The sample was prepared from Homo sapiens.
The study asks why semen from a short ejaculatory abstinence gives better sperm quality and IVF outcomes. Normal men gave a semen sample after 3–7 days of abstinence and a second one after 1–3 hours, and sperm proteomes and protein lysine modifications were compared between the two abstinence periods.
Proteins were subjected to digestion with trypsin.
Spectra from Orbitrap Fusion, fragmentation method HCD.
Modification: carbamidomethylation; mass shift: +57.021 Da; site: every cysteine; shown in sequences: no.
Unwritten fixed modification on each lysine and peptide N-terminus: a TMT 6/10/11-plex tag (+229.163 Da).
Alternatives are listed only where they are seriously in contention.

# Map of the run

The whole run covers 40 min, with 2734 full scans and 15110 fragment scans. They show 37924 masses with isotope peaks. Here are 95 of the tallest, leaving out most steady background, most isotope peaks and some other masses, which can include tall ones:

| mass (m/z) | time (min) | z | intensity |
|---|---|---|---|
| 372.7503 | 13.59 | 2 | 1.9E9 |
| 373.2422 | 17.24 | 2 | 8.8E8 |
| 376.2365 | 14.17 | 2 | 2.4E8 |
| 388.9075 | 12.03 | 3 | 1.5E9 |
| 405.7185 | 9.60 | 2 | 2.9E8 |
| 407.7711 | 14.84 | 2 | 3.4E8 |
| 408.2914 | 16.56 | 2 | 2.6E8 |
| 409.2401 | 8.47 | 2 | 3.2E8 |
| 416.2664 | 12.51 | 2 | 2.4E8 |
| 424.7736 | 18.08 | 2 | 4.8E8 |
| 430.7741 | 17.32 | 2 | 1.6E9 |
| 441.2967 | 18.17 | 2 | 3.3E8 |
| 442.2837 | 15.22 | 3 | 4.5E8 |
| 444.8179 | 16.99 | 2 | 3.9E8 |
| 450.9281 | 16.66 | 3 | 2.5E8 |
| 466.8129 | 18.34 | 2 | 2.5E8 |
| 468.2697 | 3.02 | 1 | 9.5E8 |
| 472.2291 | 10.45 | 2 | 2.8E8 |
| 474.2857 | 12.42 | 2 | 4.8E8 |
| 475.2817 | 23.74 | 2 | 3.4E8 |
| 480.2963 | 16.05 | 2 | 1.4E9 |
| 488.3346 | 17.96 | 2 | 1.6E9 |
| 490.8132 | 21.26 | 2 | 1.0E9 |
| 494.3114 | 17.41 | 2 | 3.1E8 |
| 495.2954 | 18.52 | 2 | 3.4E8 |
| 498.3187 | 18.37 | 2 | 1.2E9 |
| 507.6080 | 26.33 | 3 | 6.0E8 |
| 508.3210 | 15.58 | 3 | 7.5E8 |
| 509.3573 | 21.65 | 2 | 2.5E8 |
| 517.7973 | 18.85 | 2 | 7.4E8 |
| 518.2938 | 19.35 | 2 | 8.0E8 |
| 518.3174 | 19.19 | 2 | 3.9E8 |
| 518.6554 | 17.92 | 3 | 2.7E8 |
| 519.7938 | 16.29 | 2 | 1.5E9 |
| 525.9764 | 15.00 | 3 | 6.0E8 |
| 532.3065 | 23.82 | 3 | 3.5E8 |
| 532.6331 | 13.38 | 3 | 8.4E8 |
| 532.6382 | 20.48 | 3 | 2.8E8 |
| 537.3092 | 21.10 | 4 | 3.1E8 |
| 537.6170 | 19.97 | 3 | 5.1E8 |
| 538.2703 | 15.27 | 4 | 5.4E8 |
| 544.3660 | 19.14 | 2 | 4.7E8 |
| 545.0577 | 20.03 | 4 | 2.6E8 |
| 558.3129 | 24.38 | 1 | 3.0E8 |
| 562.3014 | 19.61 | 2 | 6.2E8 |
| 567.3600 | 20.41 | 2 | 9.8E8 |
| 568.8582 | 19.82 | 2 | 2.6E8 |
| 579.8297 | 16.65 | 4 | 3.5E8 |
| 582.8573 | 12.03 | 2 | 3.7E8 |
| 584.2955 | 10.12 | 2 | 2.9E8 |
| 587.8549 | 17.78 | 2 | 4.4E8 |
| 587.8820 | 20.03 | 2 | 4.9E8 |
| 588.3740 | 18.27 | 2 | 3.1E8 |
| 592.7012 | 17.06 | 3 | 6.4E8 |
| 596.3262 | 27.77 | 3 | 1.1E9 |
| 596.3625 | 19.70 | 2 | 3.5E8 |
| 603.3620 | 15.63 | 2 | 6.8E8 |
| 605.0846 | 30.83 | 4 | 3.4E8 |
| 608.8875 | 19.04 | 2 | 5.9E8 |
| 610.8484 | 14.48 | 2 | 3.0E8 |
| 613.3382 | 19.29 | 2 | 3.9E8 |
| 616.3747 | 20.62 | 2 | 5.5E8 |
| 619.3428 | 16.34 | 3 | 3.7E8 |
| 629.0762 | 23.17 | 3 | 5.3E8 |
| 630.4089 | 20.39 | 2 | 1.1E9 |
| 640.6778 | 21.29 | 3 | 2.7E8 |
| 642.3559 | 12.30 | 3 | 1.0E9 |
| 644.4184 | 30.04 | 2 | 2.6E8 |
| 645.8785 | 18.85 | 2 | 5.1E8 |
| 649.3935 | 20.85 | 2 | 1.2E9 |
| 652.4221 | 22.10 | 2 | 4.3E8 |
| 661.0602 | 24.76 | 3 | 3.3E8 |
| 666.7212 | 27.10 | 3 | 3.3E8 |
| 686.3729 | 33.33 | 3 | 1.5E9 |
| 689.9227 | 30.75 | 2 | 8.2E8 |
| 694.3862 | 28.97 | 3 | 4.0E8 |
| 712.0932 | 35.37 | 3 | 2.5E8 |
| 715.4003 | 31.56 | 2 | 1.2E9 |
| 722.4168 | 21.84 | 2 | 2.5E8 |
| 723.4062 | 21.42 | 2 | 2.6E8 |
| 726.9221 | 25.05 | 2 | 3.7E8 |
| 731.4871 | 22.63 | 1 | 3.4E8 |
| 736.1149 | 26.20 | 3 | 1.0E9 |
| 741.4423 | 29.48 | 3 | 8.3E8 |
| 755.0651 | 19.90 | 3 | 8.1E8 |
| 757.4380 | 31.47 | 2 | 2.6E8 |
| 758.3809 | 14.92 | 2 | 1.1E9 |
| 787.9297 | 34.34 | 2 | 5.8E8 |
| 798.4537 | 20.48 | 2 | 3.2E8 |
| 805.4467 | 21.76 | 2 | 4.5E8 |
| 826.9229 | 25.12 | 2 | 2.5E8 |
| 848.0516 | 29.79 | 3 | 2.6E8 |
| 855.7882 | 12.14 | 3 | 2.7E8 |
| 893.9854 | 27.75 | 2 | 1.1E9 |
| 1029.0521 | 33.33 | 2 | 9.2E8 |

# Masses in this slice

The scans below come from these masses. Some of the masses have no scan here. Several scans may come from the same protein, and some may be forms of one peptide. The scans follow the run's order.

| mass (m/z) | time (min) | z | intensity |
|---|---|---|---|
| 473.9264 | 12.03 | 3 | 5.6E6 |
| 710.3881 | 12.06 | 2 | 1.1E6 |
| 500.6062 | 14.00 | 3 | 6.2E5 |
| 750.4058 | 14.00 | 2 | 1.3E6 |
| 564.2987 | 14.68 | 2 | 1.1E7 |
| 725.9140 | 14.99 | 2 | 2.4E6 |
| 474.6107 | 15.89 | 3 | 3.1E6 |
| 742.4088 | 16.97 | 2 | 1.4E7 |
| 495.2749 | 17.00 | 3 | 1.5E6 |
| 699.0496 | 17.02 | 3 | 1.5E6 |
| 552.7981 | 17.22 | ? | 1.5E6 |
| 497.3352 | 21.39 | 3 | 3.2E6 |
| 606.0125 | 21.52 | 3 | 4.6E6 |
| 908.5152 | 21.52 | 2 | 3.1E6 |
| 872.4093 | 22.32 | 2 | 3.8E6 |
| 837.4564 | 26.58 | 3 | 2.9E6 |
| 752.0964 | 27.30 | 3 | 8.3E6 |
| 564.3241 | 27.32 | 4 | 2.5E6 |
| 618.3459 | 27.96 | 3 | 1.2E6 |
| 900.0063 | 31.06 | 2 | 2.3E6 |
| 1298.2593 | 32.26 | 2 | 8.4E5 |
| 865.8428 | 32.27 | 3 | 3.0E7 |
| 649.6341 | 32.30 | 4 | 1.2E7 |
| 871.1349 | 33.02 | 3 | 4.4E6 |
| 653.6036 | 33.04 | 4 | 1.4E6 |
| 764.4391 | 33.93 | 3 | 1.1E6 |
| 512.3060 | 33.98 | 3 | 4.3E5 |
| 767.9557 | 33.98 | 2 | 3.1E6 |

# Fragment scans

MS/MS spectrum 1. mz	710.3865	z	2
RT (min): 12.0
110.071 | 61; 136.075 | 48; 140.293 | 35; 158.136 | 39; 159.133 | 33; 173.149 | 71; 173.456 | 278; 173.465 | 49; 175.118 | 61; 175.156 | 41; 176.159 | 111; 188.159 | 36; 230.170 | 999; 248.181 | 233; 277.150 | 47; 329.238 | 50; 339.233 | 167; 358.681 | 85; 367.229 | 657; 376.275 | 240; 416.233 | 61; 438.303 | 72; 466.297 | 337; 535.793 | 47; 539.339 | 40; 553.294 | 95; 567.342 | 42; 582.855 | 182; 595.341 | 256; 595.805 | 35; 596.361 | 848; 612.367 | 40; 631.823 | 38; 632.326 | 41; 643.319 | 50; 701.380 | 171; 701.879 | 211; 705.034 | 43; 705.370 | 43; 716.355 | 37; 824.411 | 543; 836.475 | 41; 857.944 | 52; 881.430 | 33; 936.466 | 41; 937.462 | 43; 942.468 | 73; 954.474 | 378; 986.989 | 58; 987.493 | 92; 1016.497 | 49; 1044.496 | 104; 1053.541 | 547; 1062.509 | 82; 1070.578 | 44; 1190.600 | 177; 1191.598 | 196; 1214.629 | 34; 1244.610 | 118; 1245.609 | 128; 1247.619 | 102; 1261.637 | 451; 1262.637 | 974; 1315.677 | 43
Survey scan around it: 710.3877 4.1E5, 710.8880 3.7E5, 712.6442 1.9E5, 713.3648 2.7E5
Candidate: HVENDGYK
Confidence: 0.99
Other candidates: none found
From: Phosphomannomutase 2 (PMM2, O15305)
Explained peaks: 376.275 -> y1, 539.339 -> y2, 596.361 -> y3, 954.474 -> y6, 1053.541 -> y7, 367.229 -> b1, 466.297 -> b2, 595.341 -> b3, 824.411 -> b5, 881.430 -> b6, 1044.496 -> b7, 936.466 -> y6-H2O, 339.233 -> a1, 438.303 -> a2, 567.342 -> a3, 1016.497 -> a7, 701.380 -> parent-H2O²⁺, 701.879 -> parent-NH3²⁺, 110.071 -> immonium H, 136.075 -> immonium Y, 230.170 -> intact tag, 937.462 -> y6-H2O iso1

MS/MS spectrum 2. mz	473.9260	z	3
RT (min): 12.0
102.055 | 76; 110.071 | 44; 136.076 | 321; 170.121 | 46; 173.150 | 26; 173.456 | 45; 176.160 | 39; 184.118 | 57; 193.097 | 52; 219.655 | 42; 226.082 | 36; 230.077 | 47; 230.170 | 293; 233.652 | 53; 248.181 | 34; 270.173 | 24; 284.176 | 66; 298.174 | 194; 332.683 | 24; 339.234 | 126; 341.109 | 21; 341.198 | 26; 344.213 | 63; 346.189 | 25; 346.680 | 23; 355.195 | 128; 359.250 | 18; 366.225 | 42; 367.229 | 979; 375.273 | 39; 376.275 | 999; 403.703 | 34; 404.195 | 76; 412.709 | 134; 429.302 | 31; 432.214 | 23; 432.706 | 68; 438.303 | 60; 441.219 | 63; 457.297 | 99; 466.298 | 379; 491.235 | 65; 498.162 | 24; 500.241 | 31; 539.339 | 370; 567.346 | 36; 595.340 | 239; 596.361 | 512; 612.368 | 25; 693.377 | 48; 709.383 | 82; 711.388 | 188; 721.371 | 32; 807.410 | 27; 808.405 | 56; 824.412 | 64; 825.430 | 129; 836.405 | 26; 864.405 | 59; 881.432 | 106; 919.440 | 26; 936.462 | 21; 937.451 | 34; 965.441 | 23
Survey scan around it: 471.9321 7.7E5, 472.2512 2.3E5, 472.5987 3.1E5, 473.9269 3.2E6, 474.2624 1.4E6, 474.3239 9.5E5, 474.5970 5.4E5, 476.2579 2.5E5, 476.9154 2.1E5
The same neutral mass as scan 1, in a different charge state and at about the same time. The peaks in common include scan 1's b1, b2, b3, b5, b6, y1, y2 and y3.
Candidate: HVENDGYK
Confidence: 0.99
Other candidates: none found
From: Phosphomannomutase 2 (PMM2, O15305)
Explained peaks: 376.275 -> y1, 539.339 -> y2, 270.173 -> y2²⁺, 596.361 -> y3, 711.388 -> y4, 825.430 -> y5, 367.229 -> b1, 184.118 -> b1²⁺, 466.298 -> b2, 233.652 -> b2²⁺, 595.340 -> b3, 298.174 -> b3²⁺, 709.383 -> b4, 355.195 -> b4²⁺, 824.412 -> b5, 412.709 -> b5²⁺, 881.432 -> b6, 441.219 -> b6²⁺, 359.250 -> y1-NH3, 693.377 -> y4-H2O, 808.405 -> y5-NH3, 936.462 -> y6-H2O, 937.451 -> y6-NH3, 346.189 -> b4-H2O²⁺, 346.680 -> b4-NH3²⁺, 403.703 -> b5-H2O²⁺, 404.195 -> b5-NH3²⁺, 864.405 -> b6-NH3, 432.214 -> b6-H2O²⁺, 432.706 -> b6-NH3²⁺, 339.234 -> a1, 438.303 -> a2, 567.346 -> a3, 230.077 -> int(ND), 102.055 -> immonium E, 110.071 -> immonium H, 136.076 -> immonium Y, 230.170 -> intact tag

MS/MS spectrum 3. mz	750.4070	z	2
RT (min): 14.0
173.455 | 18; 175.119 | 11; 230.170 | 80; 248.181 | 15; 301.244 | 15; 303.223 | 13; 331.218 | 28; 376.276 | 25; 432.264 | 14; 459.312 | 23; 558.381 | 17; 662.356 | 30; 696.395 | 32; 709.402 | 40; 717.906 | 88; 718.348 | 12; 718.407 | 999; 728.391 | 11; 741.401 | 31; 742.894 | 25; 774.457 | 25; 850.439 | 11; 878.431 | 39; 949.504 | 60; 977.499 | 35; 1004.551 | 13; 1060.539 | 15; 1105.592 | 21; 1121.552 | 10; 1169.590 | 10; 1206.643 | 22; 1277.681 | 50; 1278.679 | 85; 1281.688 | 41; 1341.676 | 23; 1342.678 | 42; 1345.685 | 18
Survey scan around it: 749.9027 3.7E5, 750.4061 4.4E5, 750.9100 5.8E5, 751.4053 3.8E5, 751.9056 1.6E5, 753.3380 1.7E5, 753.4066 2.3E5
Candidate: TTTESEVM[Oxidation]K
Confidence: 0.90
Other candidates: none found
From: C-1-tetrahydrofolate synthase, cytoplasmic (MTHFD1, P11586)
Explained peaks: 376.276 -> y1, 1169.590 -> y8, 331.218 -> b1, 432.264 -> b2, 662.356 -> b4, 878.431 -> b6, 977.499 -> b7, 459.312 -> y2-CH4SO, 558.381 -> y3-CH4SO, 774.457 -> y5-CH4SO, 1004.551 -> y7-CH4SO, 1105.592 -> y8-CH4SO, 1060.539 -> b8-CH4SO, 303.223 -> a1, 850.439 -> a6, 949.504 -> a7, 718.407 -> parent-CH4SO²⁺, 741.401 -> parent-H2O²⁺, 230.170 -> intact tag

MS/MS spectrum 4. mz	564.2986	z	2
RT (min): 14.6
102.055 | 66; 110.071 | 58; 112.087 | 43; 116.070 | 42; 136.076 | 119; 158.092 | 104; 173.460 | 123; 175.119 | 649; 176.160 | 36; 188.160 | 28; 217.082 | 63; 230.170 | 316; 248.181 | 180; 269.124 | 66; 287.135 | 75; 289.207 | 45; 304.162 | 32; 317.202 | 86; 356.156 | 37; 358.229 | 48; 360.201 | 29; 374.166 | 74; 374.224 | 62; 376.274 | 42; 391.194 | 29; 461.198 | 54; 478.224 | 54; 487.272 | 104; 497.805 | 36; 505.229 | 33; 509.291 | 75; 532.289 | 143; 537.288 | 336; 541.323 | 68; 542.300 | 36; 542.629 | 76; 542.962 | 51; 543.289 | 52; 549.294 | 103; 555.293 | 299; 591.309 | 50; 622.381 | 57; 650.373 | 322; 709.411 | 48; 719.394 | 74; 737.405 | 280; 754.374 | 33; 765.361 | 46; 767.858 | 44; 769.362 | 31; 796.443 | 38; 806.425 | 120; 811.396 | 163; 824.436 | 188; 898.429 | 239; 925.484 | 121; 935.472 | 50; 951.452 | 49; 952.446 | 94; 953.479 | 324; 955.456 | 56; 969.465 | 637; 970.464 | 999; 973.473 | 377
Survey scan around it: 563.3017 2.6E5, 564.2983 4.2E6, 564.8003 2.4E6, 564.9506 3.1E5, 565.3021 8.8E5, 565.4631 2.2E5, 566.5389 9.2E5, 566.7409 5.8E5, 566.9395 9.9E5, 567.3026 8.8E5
Candidate: SGYLSSER
Confidence: 0.99
Other candidates: none found
From: Ezrin (EZR, P15311)
Explained peaks: 175.119 -> y1, 304.162 -> y2, 391.194 -> y3, 478.224 -> y4, 591.309 -> y5, 754.374 -> y6, 811.396 -> y7, 317.202 -> b1, 374.224 -> b2, 537.288 -> b3, 650.373 -> b4, 737.405 -> b5, 824.436 -> b6, 953.479 -> b7, 158.092 -> y1-NH3, 287.135 -> y2-NH3, 374.166 -> y3-NH3, 461.198 -> y4-NH3, 719.394 -> b5-H2O, 806.425 -> b6-H2O, 935.472 -> b7-H2O, 289.207 -> a1, 509.291 -> a3, 622.381 -> a4, 709.411 -> a5, 796.443 -> a6, 925.484 -> a7, 555.293 -> parent-H2O²⁺, 217.082 -> int(SE), 102.055 -> immonium E, 112.087 -> immonium R-NH3, 136.076 -> immonium Y, 230.170 -> intact tag

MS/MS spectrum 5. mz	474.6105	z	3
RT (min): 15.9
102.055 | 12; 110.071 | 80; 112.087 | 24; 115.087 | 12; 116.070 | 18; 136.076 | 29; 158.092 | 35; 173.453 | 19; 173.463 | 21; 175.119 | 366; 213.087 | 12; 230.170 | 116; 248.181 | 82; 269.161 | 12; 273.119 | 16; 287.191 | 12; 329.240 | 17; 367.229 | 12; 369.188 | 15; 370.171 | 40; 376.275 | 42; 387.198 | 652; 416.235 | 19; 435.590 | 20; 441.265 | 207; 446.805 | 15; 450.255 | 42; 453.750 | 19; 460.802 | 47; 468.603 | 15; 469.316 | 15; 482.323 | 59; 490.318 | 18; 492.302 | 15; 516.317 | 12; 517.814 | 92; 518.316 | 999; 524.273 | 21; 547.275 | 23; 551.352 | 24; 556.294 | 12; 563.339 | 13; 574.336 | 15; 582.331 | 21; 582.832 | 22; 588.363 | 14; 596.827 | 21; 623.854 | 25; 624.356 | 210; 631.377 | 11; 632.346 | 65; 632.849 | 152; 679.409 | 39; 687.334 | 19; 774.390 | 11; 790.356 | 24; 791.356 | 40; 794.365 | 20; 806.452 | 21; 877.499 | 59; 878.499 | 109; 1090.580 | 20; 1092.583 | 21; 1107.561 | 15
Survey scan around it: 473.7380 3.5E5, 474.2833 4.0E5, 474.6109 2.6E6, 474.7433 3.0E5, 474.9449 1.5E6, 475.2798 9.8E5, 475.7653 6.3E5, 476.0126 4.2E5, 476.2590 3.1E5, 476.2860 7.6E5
Candidate: GYLKDPDR
Confidence: 0.99
Other candidates: none found
From: Long-chain-fatty-acid--CoA ligase 6 (ACSL6, Q9UKU0)
Explained peaks: 175.119 -> y1, 387.198 -> y3, 287.191 -> b1, 450.255 -> b2, 563.339 -> b3, 460.802 -> b4²⁺, 518.316 -> b5²⁺, 624.356 -> b7²⁺, 158.092 -> y1-NH3, 273.119 -> y2-NH3, 369.188 -> y3-H2O, 370.171 -> y3-NH3, 468.603 -> parent-H2O³⁺, 213.087 -> int(DP), 112.087 -> immonium R-NH3, 136.076 -> immonium Y, 230.170 -> intact tag

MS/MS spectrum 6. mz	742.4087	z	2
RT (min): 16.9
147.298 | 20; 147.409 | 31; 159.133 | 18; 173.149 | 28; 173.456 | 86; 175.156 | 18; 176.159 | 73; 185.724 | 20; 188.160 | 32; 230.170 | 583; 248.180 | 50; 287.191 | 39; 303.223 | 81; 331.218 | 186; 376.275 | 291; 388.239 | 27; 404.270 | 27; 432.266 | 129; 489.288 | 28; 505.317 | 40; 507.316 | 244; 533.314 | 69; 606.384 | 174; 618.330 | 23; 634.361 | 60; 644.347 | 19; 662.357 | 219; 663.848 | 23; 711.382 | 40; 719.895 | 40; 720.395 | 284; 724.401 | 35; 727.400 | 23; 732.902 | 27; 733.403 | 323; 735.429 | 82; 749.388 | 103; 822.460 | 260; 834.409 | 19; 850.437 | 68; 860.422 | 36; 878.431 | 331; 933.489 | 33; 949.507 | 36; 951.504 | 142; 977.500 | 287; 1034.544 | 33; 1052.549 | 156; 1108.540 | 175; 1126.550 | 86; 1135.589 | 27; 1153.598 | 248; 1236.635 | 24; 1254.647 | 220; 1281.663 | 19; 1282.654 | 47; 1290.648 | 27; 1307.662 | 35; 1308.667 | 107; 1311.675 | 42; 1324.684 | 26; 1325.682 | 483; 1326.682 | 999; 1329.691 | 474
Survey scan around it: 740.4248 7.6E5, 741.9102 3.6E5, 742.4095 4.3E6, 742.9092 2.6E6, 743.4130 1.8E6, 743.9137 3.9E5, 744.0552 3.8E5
Relative to scan 3, the neutral mass is about 16.00 Da lighter. Recurring here: that scan's b1, b2, b4, b6, b7 and y1. Moved by the same mass: scan 3's y8 to 1153.598.
Candidate: TTTESEVMK
Confidence: 0.99
Other candidates: none found
From: C-1-tetrahydrofolate synthase, cytoplasmic (MTHFD1, P11586)
Explained peaks: 376.275 -> y1, 507.316 -> y2, 606.384 -> y3, 735.429 -> y4, 822.460 -> y5, 951.504 -> y6, 1052.549 -> y7, 1153.598 -> y8, 331.218 -> b1, 432.266 -> b2, 533.314 -> b3, 662.357 -> b4, 749.388 -> b5, 878.431 -> b6, 977.500 -> b7, 1108.540 -> b8, 933.489 -> y6-H2O, 1034.544 -> y7-H2O, 1135.589 -> y8-H2O, 644.347 -> b4-H2O, 860.422 -> b6-H2O, 303.223 -> a1, 404.270 -> a2, 505.317 -> a3, 634.361 -> a4, 850.437 -> a6, 949.507 -> a7, 733.403 -> parent-H2O²⁺, 230.170 -> intact tag

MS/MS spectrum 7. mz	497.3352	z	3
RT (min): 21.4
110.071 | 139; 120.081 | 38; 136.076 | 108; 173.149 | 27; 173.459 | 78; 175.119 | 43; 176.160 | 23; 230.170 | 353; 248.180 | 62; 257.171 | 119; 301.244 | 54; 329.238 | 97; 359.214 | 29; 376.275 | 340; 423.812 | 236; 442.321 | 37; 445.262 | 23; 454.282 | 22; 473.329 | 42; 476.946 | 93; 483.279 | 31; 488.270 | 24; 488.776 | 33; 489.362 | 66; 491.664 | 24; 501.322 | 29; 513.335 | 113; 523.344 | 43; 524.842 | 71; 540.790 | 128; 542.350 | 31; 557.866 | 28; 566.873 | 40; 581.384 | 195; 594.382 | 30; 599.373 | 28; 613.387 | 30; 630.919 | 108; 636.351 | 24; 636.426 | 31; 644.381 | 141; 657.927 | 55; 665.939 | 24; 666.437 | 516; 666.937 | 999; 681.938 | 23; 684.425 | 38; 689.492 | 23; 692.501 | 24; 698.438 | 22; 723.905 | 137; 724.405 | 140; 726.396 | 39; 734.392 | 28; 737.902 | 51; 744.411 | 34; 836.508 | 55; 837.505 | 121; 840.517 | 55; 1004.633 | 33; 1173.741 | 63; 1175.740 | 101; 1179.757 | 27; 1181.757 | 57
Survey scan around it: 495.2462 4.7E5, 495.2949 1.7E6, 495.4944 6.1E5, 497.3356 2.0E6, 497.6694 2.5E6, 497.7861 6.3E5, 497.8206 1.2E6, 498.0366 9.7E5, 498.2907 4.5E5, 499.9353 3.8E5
Candidate: VLSDKLK
Confidence: 0.98
Other candidates: none found
From: Tropomyosin alpha-1 chain (TPM1, P09493)
Explained peaks: 376.275 -> y1, 489.362 -> y2, 423.812 -> y3²⁺, 524.842 -> y5²⁺, 581.384 -> y6²⁺, 329.238 -> b1, 442.321 -> b2, 644.381 -> b4, 501.322 -> b5²⁺, 557.866 -> b6²⁺, 301.244 -> a1, 491.664 -> parent-NH3³⁺, 230.170 -> intact tag

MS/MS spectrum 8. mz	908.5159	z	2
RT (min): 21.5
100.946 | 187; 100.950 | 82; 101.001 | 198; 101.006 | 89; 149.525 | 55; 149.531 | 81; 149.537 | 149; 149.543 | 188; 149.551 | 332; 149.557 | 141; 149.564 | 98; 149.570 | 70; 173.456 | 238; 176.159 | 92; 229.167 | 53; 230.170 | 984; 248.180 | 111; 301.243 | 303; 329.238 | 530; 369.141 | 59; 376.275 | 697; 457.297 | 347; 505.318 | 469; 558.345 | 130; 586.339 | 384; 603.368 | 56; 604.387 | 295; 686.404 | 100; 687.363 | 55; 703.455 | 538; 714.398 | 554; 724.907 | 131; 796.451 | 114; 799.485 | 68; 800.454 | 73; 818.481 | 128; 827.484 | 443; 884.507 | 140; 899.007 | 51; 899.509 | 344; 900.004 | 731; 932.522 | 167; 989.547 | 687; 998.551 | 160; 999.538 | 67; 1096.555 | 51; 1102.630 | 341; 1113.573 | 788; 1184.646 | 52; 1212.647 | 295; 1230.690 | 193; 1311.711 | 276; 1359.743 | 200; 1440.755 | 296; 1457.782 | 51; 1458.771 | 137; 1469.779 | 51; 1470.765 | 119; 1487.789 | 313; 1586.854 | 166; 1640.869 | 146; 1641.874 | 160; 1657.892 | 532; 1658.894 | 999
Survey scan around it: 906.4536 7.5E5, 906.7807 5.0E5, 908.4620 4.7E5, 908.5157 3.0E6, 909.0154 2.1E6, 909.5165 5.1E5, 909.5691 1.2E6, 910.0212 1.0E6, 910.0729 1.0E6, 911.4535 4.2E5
Candidate: VQEQLGNDVVEK
Confidence: 0.99
Other candidates: none found
From: Phosphomannomutase 2 (PMM2, O15305)
Explained peaks: 376.275 -> y1, 505.318 -> y2, 604.387 -> y3, 703.455 -> y4, 818.481 -> y5, 932.522 -> y6, 989.547 -> y7, 1102.630 -> y8, 1230.690 -> y9, 1359.743 -> y10, 1487.789 -> y11, 329.238 -> b1, 457.297 -> b2, 586.339 -> b3, 714.398 -> b4, 827.484 -> b5, 884.507 -> b6, 998.551 -> b7, 1113.573 -> b8, 1212.647 -> b9, 1311.711 -> b10, 1440.755 -> b11, 1469.779 -> y11-H2O, 1470.765 -> y11-NH3, 1096.555 -> b8-NH3, 301.243 -> a1, 558.345 -> a3, 686.404 -> a4, 799.485 -> a5, 1184.646 -> a9, 899.509 -> parent-H2O²⁺, 900.004 -> parent-NH3²⁺, 230.170 -> intact tag

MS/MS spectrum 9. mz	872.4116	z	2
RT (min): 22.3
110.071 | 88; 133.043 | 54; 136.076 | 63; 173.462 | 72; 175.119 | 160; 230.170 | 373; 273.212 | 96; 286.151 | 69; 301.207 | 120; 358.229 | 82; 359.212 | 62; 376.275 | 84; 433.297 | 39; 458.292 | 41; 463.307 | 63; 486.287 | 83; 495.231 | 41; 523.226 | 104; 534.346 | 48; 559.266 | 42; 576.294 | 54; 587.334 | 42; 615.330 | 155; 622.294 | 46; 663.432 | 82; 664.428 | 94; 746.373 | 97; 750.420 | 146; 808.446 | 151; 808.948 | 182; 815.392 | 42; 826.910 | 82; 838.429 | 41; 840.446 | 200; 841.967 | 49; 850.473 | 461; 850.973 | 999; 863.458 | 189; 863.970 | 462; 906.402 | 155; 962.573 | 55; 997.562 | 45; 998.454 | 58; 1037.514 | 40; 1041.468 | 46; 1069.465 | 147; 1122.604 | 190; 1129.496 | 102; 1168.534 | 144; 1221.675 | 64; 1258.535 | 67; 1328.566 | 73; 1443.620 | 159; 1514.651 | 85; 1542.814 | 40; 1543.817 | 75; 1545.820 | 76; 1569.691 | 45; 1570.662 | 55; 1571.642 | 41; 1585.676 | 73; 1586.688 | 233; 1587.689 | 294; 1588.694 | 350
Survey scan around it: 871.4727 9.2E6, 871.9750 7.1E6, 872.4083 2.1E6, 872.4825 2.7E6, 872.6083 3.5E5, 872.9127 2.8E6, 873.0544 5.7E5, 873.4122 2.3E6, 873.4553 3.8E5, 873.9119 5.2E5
Candidate: AGQEMCYVCLQR
Confidence: 0.99
Other candidates: none found
From: Coiled-coil domain-containing protein 81 (CCDC81, Q6ZN84)
Explained peaks: 175.119 -> y1, 576.294 -> y4, 838.429 -> y6, 998.454 -> y7, 1129.496 -> y8, 1258.535 -> y9, 1443.620 -> y11, 301.207 -> b1, 358.229 -> b2, 486.287 -> b3, 615.330 -> b4, 746.373 -> b5, 906.402 -> b6, 1069.465 -> b7, 1168.534 -> b8, 1328.566 -> b9, 286.151 -> y2-NH3, 559.266 -> y4-NH3, 273.212 -> a1, 458.292 -> a3, 587.334 -> a4, 1041.468 -> a7, 133.043 -> immonium C(cam), 136.076 -> immonium Y, 230.170 -> intact tag

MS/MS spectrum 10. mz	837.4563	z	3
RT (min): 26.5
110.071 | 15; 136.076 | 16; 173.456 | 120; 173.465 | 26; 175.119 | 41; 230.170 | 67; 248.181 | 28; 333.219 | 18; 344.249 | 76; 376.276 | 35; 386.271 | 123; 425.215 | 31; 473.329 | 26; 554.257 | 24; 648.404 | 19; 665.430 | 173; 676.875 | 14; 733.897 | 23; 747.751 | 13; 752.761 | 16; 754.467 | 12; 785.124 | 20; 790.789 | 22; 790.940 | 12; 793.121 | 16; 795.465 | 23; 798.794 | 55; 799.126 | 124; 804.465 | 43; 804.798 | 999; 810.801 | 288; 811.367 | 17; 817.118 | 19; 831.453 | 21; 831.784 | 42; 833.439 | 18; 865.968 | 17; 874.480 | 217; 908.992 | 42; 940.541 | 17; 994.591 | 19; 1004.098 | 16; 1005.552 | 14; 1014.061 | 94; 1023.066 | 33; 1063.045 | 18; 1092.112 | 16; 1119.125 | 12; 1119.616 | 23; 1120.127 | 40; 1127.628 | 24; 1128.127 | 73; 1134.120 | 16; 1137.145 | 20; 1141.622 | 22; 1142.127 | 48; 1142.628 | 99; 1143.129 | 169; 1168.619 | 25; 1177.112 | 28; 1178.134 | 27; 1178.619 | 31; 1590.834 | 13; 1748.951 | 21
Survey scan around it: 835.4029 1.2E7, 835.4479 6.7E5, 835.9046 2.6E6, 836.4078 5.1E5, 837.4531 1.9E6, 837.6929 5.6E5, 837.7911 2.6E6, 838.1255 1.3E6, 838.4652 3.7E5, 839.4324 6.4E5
Candidate: RPLS[Phospho]PALNALKQEEYSR
Confidence: 0.99
Other candidates: none found
From: Coiled-coil domain-containing protein 81 (CCDC81, Q6ZN84)
Explained peaks: 175.119 -> y1, 425.215 -> y3, 554.257 -> y4, 811.367 -> y6, 1168.619 -> y7, 676.875 -> y9²⁺, 733.897 -> y10²⁺, 874.480 -> y13²⁺, 1063.045 -> y16²⁺, 386.271 -> b1, 865.968 -> y13-NH3²⁺, 908.992 -> y14-H3PO4²⁺, 1014.061 -> y16-H3PO4²⁺, 665.430 -> b4-H3PO4, 333.219 -> b4-H3PO4²⁺, 994.591 -> b14-H3PO4²⁺, 804.798 -> parent-H3PO4³⁺, 831.453 -> parent-H2O³⁺, 831.784 -> parent-NH3³⁺, 136.076 -> immonium Y, 230.170 -> intact tag

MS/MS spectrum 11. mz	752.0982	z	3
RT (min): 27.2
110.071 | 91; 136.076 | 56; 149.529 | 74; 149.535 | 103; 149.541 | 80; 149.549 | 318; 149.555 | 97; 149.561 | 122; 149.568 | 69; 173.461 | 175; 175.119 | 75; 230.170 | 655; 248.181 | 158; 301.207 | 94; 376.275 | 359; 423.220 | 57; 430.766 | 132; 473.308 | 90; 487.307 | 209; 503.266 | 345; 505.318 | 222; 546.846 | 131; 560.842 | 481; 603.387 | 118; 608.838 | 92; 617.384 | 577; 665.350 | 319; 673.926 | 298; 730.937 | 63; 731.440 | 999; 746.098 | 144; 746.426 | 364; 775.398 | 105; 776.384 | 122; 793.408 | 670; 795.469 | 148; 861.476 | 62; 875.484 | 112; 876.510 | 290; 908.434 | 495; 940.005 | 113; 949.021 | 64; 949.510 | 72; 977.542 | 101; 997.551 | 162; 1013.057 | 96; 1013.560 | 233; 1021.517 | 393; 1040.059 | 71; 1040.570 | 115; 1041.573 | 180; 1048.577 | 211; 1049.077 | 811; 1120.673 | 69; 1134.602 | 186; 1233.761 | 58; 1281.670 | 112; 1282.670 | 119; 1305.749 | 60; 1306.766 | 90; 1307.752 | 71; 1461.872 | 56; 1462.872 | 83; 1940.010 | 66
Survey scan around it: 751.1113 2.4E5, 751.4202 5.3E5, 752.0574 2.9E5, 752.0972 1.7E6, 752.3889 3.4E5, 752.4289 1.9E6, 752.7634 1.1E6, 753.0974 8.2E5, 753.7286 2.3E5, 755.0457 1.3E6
Candidate: ASDKLFLLDQCEK
Confidence: 0.99
Other candidates: none found
From: Coiled-coil domain-containing protein 81 (CCDC81, Q6ZN84)
Explained peaks: 376.275 -> y1, 505.318 -> y2, 665.350 -> y3, 793.408 -> y4, 908.434 -> y5, 1021.517 -> y6, 1134.602 -> y7, 1281.670 -> y8, 876.510 -> y10²⁺, 977.542 -> y12²⁺, 301.207 -> b1, 503.266 -> b3, 430.766 -> b4²⁺, 487.307 -> b5²⁺, 1120.673 -> b6, 560.842 -> b6²⁺, 1233.761 -> b7, 617.384 -> b7²⁺, 673.926 -> b8²⁺, 1461.872 -> b9, 731.440 -> b9²⁺, 795.469 -> b10²⁺, 875.484 -> b11²⁺, 940.005 -> b12²⁺, 775.398 -> y4-H2O, 776.384 -> y4-NH3, 746.098 -> parent-H2O³⁺, 746.426 -> parent-NH3³⁺, 230.170 -> intact tag, 1282.670 -> y8 iso1, 1462.872 -> b9 iso1

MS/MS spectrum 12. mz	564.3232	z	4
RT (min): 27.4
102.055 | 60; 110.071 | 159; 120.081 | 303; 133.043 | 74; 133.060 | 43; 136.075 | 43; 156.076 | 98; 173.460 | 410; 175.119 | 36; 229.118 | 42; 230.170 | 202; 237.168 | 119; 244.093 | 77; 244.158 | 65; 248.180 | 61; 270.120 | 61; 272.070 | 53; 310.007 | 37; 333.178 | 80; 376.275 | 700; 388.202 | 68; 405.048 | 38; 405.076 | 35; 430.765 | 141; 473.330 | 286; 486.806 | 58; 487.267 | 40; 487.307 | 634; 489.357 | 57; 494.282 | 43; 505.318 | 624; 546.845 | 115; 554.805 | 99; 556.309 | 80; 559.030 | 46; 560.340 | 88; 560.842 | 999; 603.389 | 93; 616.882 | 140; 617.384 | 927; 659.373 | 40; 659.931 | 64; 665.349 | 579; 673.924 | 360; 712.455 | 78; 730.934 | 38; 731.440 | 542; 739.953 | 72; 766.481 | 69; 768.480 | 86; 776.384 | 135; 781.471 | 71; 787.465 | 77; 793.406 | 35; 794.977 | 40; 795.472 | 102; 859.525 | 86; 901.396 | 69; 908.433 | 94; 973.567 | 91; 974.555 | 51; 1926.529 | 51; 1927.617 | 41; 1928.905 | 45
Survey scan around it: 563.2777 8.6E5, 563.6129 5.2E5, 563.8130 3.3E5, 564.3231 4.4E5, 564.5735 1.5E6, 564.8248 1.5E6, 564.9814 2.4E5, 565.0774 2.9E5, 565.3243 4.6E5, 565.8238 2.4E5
Same neutral mass as scan 11, in a different charge state and at about the same time. The peaks in common include scan 11's b8²⁺, b9²⁺, b10²⁺, y1, y2, y3, y4 and y5.
Candidate: ASDKLFLLDQCEK
Confidence: 0.99
Other candidates: none found
From: Coiled-coil domain-containing protein 81 (CCDC81, Q6ZN84)
Explained peaks: 376.275 -> y1, 505.318 -> y2, 665.349 -> y3, 333.178 -> y3²⁺, 793.406 -> y4, 908.433 -> y5, 430.765 -> b4²⁺, 487.307 -> b5²⁺, 560.842 -> b6²⁺, 617.384 -> b7²⁺, 673.924 -> b8²⁺, 731.440 -> b9²⁺, 795.472 -> b10²⁺, 244.158 -> y2-H2O²⁺, 776.384 -> y4-NH3, 388.202 -> y4-H2O²⁺, 229.118 -> int(LD), 244.093 -> int(DQ), 102.055 -> immonium E, 120.081 -> immonium F, 133.043 -> immonium C(cam), 230.170 -> intact tag

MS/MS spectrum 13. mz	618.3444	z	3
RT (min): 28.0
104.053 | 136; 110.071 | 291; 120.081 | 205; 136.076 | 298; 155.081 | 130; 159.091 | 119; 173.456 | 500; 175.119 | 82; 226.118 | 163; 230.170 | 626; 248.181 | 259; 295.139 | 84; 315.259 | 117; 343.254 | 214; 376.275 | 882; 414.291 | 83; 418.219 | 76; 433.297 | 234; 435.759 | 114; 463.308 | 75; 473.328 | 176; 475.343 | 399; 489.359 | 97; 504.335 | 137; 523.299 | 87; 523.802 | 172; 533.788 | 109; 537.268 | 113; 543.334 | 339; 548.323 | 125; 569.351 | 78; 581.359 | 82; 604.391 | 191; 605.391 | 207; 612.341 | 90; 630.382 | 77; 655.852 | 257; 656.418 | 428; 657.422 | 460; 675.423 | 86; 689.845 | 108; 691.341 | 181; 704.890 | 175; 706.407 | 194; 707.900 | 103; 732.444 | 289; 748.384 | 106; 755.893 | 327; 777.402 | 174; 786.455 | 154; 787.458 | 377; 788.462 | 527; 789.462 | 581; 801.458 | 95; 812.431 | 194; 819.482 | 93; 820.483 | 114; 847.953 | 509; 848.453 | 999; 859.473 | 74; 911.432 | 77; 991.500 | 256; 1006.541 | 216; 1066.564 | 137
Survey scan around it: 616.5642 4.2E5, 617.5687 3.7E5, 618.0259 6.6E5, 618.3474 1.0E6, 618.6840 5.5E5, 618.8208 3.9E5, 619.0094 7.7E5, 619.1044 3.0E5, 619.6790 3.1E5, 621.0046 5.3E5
Candidate: no confident match

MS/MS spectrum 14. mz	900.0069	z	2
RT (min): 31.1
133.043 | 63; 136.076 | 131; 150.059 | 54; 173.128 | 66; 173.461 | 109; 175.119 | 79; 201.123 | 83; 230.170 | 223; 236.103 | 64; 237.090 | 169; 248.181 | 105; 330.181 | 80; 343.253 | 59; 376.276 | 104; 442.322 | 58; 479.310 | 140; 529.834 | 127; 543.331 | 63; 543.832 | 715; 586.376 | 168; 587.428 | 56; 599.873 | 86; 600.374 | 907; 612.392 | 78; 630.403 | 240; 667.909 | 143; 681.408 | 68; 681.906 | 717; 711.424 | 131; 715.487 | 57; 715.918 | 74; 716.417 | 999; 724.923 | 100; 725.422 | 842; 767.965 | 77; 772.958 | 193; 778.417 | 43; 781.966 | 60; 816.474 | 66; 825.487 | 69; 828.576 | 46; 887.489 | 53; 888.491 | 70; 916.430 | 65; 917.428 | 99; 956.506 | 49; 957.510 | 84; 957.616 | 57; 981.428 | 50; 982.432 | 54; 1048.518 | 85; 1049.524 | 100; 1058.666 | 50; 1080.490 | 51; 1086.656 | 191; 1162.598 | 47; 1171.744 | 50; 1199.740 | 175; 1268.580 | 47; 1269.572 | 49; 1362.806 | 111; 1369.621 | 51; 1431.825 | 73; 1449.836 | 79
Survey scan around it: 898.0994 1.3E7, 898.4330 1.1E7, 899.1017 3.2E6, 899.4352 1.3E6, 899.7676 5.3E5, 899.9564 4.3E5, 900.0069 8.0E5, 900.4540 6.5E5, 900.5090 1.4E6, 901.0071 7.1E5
Candidate: KQIEELYSISM
Confidence: 0.99
Other candidates: none found
From: Long-chain-fatty-acid--CoA ligase 6 (ACSL6, Q9UKU0)
Explained peaks: 150.059 -> y1, 237.090 -> y2, 587.428 -> b1, 715.487 -> b2, 828.576 -> b3, 957.616 -> b4, 1086.656 -> b5, 543.832 -> b5²⁺, 1199.740 -> b6, 600.374 -> b6²⁺, 1362.806 -> b7, 681.906 -> b7²⁺, 1449.836 -> b8, 725.422 -> b8²⁺, 781.966 -> b9²⁺, 825.487 -> b10²⁺, 1431.825 -> b8-H2O, 716.417 -> b8-H2O²⁺, 772.958 -> b9-H2O²⁺, 816.474 -> b10-H2O²⁺, 1058.666 -> a5, 1171.744 -> a6, 173.128 -> int(SI-CO), 201.123 -> int(SI), 136.076 -> immonium Y, 230.170 -> intact tag

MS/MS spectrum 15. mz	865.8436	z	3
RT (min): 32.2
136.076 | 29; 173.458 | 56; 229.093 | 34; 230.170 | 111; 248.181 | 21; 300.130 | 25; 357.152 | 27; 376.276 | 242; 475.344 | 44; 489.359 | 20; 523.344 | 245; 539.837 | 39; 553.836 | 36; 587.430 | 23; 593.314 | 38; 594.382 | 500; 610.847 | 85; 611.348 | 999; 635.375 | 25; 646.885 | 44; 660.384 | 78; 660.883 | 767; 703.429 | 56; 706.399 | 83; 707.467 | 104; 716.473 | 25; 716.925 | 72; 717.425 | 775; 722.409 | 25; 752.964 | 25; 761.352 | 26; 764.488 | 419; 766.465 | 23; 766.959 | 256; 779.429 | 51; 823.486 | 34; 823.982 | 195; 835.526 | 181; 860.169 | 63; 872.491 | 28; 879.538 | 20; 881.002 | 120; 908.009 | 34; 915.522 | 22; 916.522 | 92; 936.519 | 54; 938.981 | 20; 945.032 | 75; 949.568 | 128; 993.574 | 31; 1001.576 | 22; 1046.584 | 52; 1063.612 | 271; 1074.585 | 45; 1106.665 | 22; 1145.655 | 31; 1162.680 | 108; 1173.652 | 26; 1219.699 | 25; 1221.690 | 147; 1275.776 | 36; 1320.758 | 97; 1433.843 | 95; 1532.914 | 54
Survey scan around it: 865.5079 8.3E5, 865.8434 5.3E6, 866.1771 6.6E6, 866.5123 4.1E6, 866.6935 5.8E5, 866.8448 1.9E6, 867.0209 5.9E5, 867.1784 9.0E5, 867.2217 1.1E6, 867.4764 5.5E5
Candidate: KEYGGLDVLVNNAGIAFK
Confidence: 0.99
Other candidates: none found
From: Carbonyl reductase [NADPH] 1 (CBR1, P16152)
Explained peaks: 376.276 -> y1, 523.344 -> y2, 594.382 -> y3, 707.467 -> y4, 764.488 -> y5, 835.526 -> y6, 949.568 -> y7, 1063.612 -> y8, 1162.680 -> y9, 1275.776 -> y10, 587.430 -> b1, 716.473 -> b2, 879.538 -> b3, 993.574 -> b5, 1106.665 -> b6, 553.836 -> b6²⁺, 1221.690 -> b7, 611.348 -> b7²⁺, 1320.758 -> b8, 660.883 -> b8²⁺, 1433.843 -> b9, 717.425 -> b9²⁺, 1532.914 -> b10, 766.959 -> b10²⁺, 823.982 -> b11²⁺, 881.002 -> b12²⁺, 916.522 -> b13²⁺, 945.032 -> b14²⁺, 1001.576 -> b15²⁺, 1046.584 -> y8-NH3, 1145.655 -> y9-NH3, 872.491 -> b12-NH3²⁺, 908.009 -> b13-NH3²⁺, 936.519 -> b14-NH3²⁺, 860.169 -> parent-NH3³⁺, 229.093 -> int(NN), 300.130 -> int(NNA), 357.152 -> int(NNAG), 136.076 -> immonium Y, 230.170 -> intact tag

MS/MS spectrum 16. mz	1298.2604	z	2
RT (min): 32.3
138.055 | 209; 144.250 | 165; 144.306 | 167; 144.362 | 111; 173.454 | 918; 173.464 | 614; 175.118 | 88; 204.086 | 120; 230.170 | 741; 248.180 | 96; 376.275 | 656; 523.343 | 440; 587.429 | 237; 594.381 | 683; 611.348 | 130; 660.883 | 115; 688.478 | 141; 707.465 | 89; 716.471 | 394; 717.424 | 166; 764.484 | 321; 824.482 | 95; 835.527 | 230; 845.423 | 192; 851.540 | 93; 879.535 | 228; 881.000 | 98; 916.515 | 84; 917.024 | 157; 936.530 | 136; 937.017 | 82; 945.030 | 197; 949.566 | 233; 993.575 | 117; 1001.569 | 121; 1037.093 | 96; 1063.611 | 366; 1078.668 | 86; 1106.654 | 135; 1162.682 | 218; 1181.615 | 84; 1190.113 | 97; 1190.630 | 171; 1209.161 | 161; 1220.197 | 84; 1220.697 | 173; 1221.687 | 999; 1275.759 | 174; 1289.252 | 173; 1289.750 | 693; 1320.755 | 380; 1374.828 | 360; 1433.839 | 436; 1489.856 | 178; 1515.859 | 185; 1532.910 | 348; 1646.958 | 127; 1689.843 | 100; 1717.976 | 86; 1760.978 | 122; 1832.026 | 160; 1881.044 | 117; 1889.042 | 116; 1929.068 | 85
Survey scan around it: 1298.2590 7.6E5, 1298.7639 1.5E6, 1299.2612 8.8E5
The same neutral mass as scan 15, in a different charge state and at about the same time. The peaks in common include that scan's y3, y4, y5, y6, y7, y8, y9 and y10.
Candidate: KEYGGLDVLVNNAGIAFK
Confidence: 0.99
Other candidates: none found
From: Carbonyl reductase [NADPH] 1 (CBR1, P16152)
Explained peaks: 376.275 -> y1, 523.343 -> y2, 594.381 -> y3, 707.465 -> y4, 764.484 -> y5, 835.527 -> y6, 949.566 -> y7, 1063.611 -> y8, 1162.682 -> y9, 1275.759 -> y10, 1374.828 -> y11, 1489.856 -> y12, 587.429 -> b1, 716.471 -> b2, 879.535 -> b3, 993.575 -> b5, 1106.654 -> b6, 1221.687 -> b7, 1320.755 -> b8, 1433.839 -> b9, 717.424 -> b9²⁺, 1532.910 -> b10, 1646.958 -> b11, 1760.978 -> b12, 881.000 -> b12²⁺, 1832.026 -> b13, 916.515 -> b13²⁺, 1889.042 -> b14, 945.030 -> b14²⁺, 1001.569 -> b15²⁺, 1037.093 -> b16²⁺, 688.478 -> a2, 851.540 -> a3, 1078.668 -> a6, 1289.252 -> parent-H2O²⁺, 1289.750 -> parent-NH3²⁺, 230.170 -> intact tag, 917.024 -> b13²⁺ iso1

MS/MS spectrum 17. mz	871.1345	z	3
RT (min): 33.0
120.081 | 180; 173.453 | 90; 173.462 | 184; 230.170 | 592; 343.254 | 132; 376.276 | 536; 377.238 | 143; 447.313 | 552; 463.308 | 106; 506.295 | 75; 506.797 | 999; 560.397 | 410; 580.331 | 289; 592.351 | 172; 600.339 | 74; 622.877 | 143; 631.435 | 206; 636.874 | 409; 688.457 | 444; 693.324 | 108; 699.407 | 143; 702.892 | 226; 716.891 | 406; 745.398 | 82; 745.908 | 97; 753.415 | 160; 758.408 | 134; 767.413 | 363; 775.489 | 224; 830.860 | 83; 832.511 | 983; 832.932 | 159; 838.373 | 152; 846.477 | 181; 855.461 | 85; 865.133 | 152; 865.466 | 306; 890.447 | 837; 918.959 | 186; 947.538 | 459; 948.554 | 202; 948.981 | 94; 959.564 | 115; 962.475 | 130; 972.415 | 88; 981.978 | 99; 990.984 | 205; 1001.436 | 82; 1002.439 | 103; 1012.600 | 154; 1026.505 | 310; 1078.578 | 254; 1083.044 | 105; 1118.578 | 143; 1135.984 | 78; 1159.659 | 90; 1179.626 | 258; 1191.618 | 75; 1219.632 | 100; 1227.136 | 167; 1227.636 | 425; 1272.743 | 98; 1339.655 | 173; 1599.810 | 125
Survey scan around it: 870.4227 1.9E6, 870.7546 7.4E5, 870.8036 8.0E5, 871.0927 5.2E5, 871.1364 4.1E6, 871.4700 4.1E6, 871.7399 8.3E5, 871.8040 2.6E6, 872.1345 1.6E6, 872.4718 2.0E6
Candidate: FYKDFLCTMDGSGALAK
Confidence: 0.99
Other candidates: none found
From: Coiled-coil domain-containing protein 81 (CCDC81, Q6ZN84)
Explained peaks: 376.276 -> y1, 447.313 -> y2, 560.397 -> y3, 631.435 -> y4, 688.457 -> y5, 775.489 -> y6, 832.511 -> y7, 947.538 -> y8, 1078.578 -> y9, 1179.626 -> y10, 1339.655 -> y11, 1599.810 -> y13, 377.238 -> b1, 506.797 -> b4²⁺, 1159.659 -> b5, 580.331 -> b5²⁺, 1272.743 -> b6, 636.874 -> b6²⁺, 716.891 -> b7²⁺, 767.413 -> b8²⁺, 832.932 -> b9²⁺, 890.447 -> b10²⁺, 918.959 -> b11²⁺, 962.475 -> b12²⁺, 990.984 -> b13²⁺, 1026.505 -> b14²⁺, 1083.044 -> b15²⁺, 758.408 -> b8-H2O²⁺, 981.978 -> b13-H2O²⁺, 865.133 -> parent-H2O³⁺, 865.466 -> parent-NH3³⁺, 120.081 -> immonium F, 230.170 -> intact tag

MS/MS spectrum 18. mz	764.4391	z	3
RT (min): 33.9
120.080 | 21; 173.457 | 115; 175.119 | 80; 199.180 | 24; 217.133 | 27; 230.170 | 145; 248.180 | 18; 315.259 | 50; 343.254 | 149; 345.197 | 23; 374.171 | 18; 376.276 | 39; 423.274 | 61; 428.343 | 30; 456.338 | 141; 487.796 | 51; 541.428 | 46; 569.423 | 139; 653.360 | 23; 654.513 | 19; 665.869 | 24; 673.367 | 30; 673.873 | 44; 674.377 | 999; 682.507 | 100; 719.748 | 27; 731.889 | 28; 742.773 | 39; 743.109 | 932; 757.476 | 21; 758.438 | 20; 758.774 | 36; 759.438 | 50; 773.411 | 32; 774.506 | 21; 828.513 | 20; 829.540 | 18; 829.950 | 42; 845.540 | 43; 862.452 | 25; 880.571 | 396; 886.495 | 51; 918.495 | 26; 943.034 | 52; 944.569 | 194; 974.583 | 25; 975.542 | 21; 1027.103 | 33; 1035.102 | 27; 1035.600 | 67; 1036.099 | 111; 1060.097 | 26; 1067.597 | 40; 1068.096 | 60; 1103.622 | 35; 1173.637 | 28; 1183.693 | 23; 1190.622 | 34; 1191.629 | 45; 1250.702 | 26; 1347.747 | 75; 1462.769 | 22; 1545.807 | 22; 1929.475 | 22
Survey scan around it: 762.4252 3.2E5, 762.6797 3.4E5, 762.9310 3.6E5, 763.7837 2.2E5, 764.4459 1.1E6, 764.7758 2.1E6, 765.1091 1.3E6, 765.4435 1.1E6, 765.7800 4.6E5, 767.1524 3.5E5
Candidate: LIILM[Oxidation]DPFEEALKER
Confidence: 0.99
Other candidates: none found
From: Long-chain-fatty-acid--CoA ligase 6 (ACSL6, Q9UKU0)
Explained peaks: 175.119 -> y1, 774.506 -> y4, 845.540 -> y5, 423.274 -> y5²⁺, 974.583 -> y6, 487.796 -> y6²⁺, 1103.622 -> y7, 1250.702 -> y8, 1347.747 -> y9, 674.377 -> y9²⁺, 1462.769 -> y10, 731.889 -> y10²⁺, 918.495 -> y13²⁺, 343.254 -> b1, 456.338 -> b2, 569.423 -> b3, 682.507 -> b4, 829.540 -> b5, 944.569 -> b6, 757.476 -> y4-NH3, 828.513 -> y5-NH3, 665.869 -> y9-NH3²⁺, 1545.807 -> y11-CH4SO, 886.495 -> y13-CH4SO²⁺, 880.571 -> b6-CH4SO, 315.259 -> a1, 428.343 -> a2, 541.428 -> a3, 654.513 -> a4, 743.109 -> parent-CH4SO³⁺, 758.438 -> parent-H2O³⁺, 374.171 -> int(PFE), 120.080 -> immonium F, 230.170 -> intact tag, 758.774 -> parent-H2O³⁺ iso1

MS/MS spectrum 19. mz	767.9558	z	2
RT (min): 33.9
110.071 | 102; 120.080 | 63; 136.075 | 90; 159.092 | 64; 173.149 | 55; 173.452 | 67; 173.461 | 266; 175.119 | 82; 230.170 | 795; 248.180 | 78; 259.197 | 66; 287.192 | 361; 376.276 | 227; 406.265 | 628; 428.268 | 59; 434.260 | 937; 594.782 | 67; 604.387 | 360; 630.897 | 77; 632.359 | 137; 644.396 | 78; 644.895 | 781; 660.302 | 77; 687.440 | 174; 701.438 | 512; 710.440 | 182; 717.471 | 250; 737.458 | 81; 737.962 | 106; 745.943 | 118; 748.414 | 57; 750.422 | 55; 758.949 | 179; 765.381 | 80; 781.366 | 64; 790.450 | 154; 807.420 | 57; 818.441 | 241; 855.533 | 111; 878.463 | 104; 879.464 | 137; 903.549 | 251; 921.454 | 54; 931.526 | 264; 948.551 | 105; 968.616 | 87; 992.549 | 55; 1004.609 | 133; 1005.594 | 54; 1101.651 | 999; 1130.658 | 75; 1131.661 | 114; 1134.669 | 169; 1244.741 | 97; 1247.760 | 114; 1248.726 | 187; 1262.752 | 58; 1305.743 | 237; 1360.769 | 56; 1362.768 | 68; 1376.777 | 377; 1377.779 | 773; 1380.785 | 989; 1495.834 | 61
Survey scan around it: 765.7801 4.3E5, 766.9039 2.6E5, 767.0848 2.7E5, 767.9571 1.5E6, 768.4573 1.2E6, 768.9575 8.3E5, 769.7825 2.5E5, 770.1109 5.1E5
Candidate: GFPTWLKLD
Confidence: 0.99
Other candidates: none found
From: Ezrin (EZR, P15311)
Explained peaks: 604.387 -> y3, 717.471 -> y4, 903.549 -> y5, 1101.651 -> y7, 1248.726 -> y8, 287.192 -> b1, 434.260 -> b2, 632.359 -> b4, 818.441 -> b5, 931.526 -> b6, 644.895 -> b7²⁺, 701.438 -> b8²⁺, 259.197 -> a1, 406.265 -> a2, 790.450 -> a5, 758.949 -> parent-H2O²⁺, 855.533 -> int(PTWLK), 968.616 -> int(PTWLKL), 120.080 -> immonium F, 159.092 -> immonium W, 230.170 -> intact tag

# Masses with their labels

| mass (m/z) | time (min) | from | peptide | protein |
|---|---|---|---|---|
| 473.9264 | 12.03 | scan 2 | HVENDGYK | PMM2 |
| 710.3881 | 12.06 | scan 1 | HVENDGYK | PMM2 |
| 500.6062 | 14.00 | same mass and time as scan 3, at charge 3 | TTTESEVM[Oxidation]K | MTHFD1 |
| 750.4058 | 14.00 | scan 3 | TTTESEVM[Oxidation]K | MTHFD1 |
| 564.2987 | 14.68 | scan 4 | SGYLSSER | EZR |
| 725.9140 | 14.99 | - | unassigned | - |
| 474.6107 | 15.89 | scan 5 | GYLKDPDR | ACSL6 |
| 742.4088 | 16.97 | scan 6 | TTTESEVMK | MTHFD1 |
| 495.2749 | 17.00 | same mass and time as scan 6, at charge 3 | TTTESEVMK | MTHFD1 |
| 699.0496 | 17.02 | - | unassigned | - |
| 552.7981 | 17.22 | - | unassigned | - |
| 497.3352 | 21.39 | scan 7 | VLSDKLK | TPM1 |
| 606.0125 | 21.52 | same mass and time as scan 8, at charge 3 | VQEQLGNDVVEK | PMM2 |
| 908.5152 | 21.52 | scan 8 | VQEQLGNDVVEK | PMM2 |
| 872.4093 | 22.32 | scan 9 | AGQEMCYVCLQR | CCDC81 |
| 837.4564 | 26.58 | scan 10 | RPLS[Phospho]PALNALKQEEYSR | CCDC81 |
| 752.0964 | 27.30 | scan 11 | ASDKLFLLDQCEK | CCDC81 |
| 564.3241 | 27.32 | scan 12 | ASDKLFLLDQCEK | CCDC81 |
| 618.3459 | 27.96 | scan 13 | unassigned | - |
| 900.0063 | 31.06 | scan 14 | KQIEELYSISM | ACSL6 |
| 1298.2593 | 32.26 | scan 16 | KEYGGLDVLVNNAGIAFK | CBR1 |
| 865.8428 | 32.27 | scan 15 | KEYGGLDVLVNNAGIAFK | CBR1 |
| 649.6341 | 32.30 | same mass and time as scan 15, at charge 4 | KEYGGLDVLVNNAGIAFK | CBR1 |
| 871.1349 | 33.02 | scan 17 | FYKDFLCTMDGSGALAK | CCDC81 |
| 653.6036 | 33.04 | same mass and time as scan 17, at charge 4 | FYKDFLCTMDGSGALAK | CCDC81 |
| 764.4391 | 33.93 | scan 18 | LIILM[Oxidation]DPFEEALKER | ACSL6 |
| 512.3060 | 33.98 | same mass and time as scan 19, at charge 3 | GFPTWLKLD | EZR |
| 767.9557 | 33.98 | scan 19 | GFPTWLKLD | EZR |

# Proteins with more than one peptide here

- Scans 1, 2 and 8: 2 peptides of Phosphomannomutase 2 (PMM2, O15305). These scans cover residues 52-63 and 195-202 of its 246 residues.
- Scans 4 and 19: 2 peptides of Ezrin (EZR, P15311). These scans cover residues 54-62 and 144-151 of its 586 residues.
- Scans 5, 14 and 18: 3 peptides of Long-chain-fatty-acid--CoA ligase 6 (ACSL6, Q9UKU0). These scans cover residues 223-237, 518-525 and 687-697 of its 697 residues.
- Scans 9, 10, 11, 12 and 17: 4 peptides of Coiled-coil domain-containing protein 81 (CCDC81, Q6ZN84). These scans cover residues 165-181, 321-332, 414-430 and 607-619 of its 652 residues.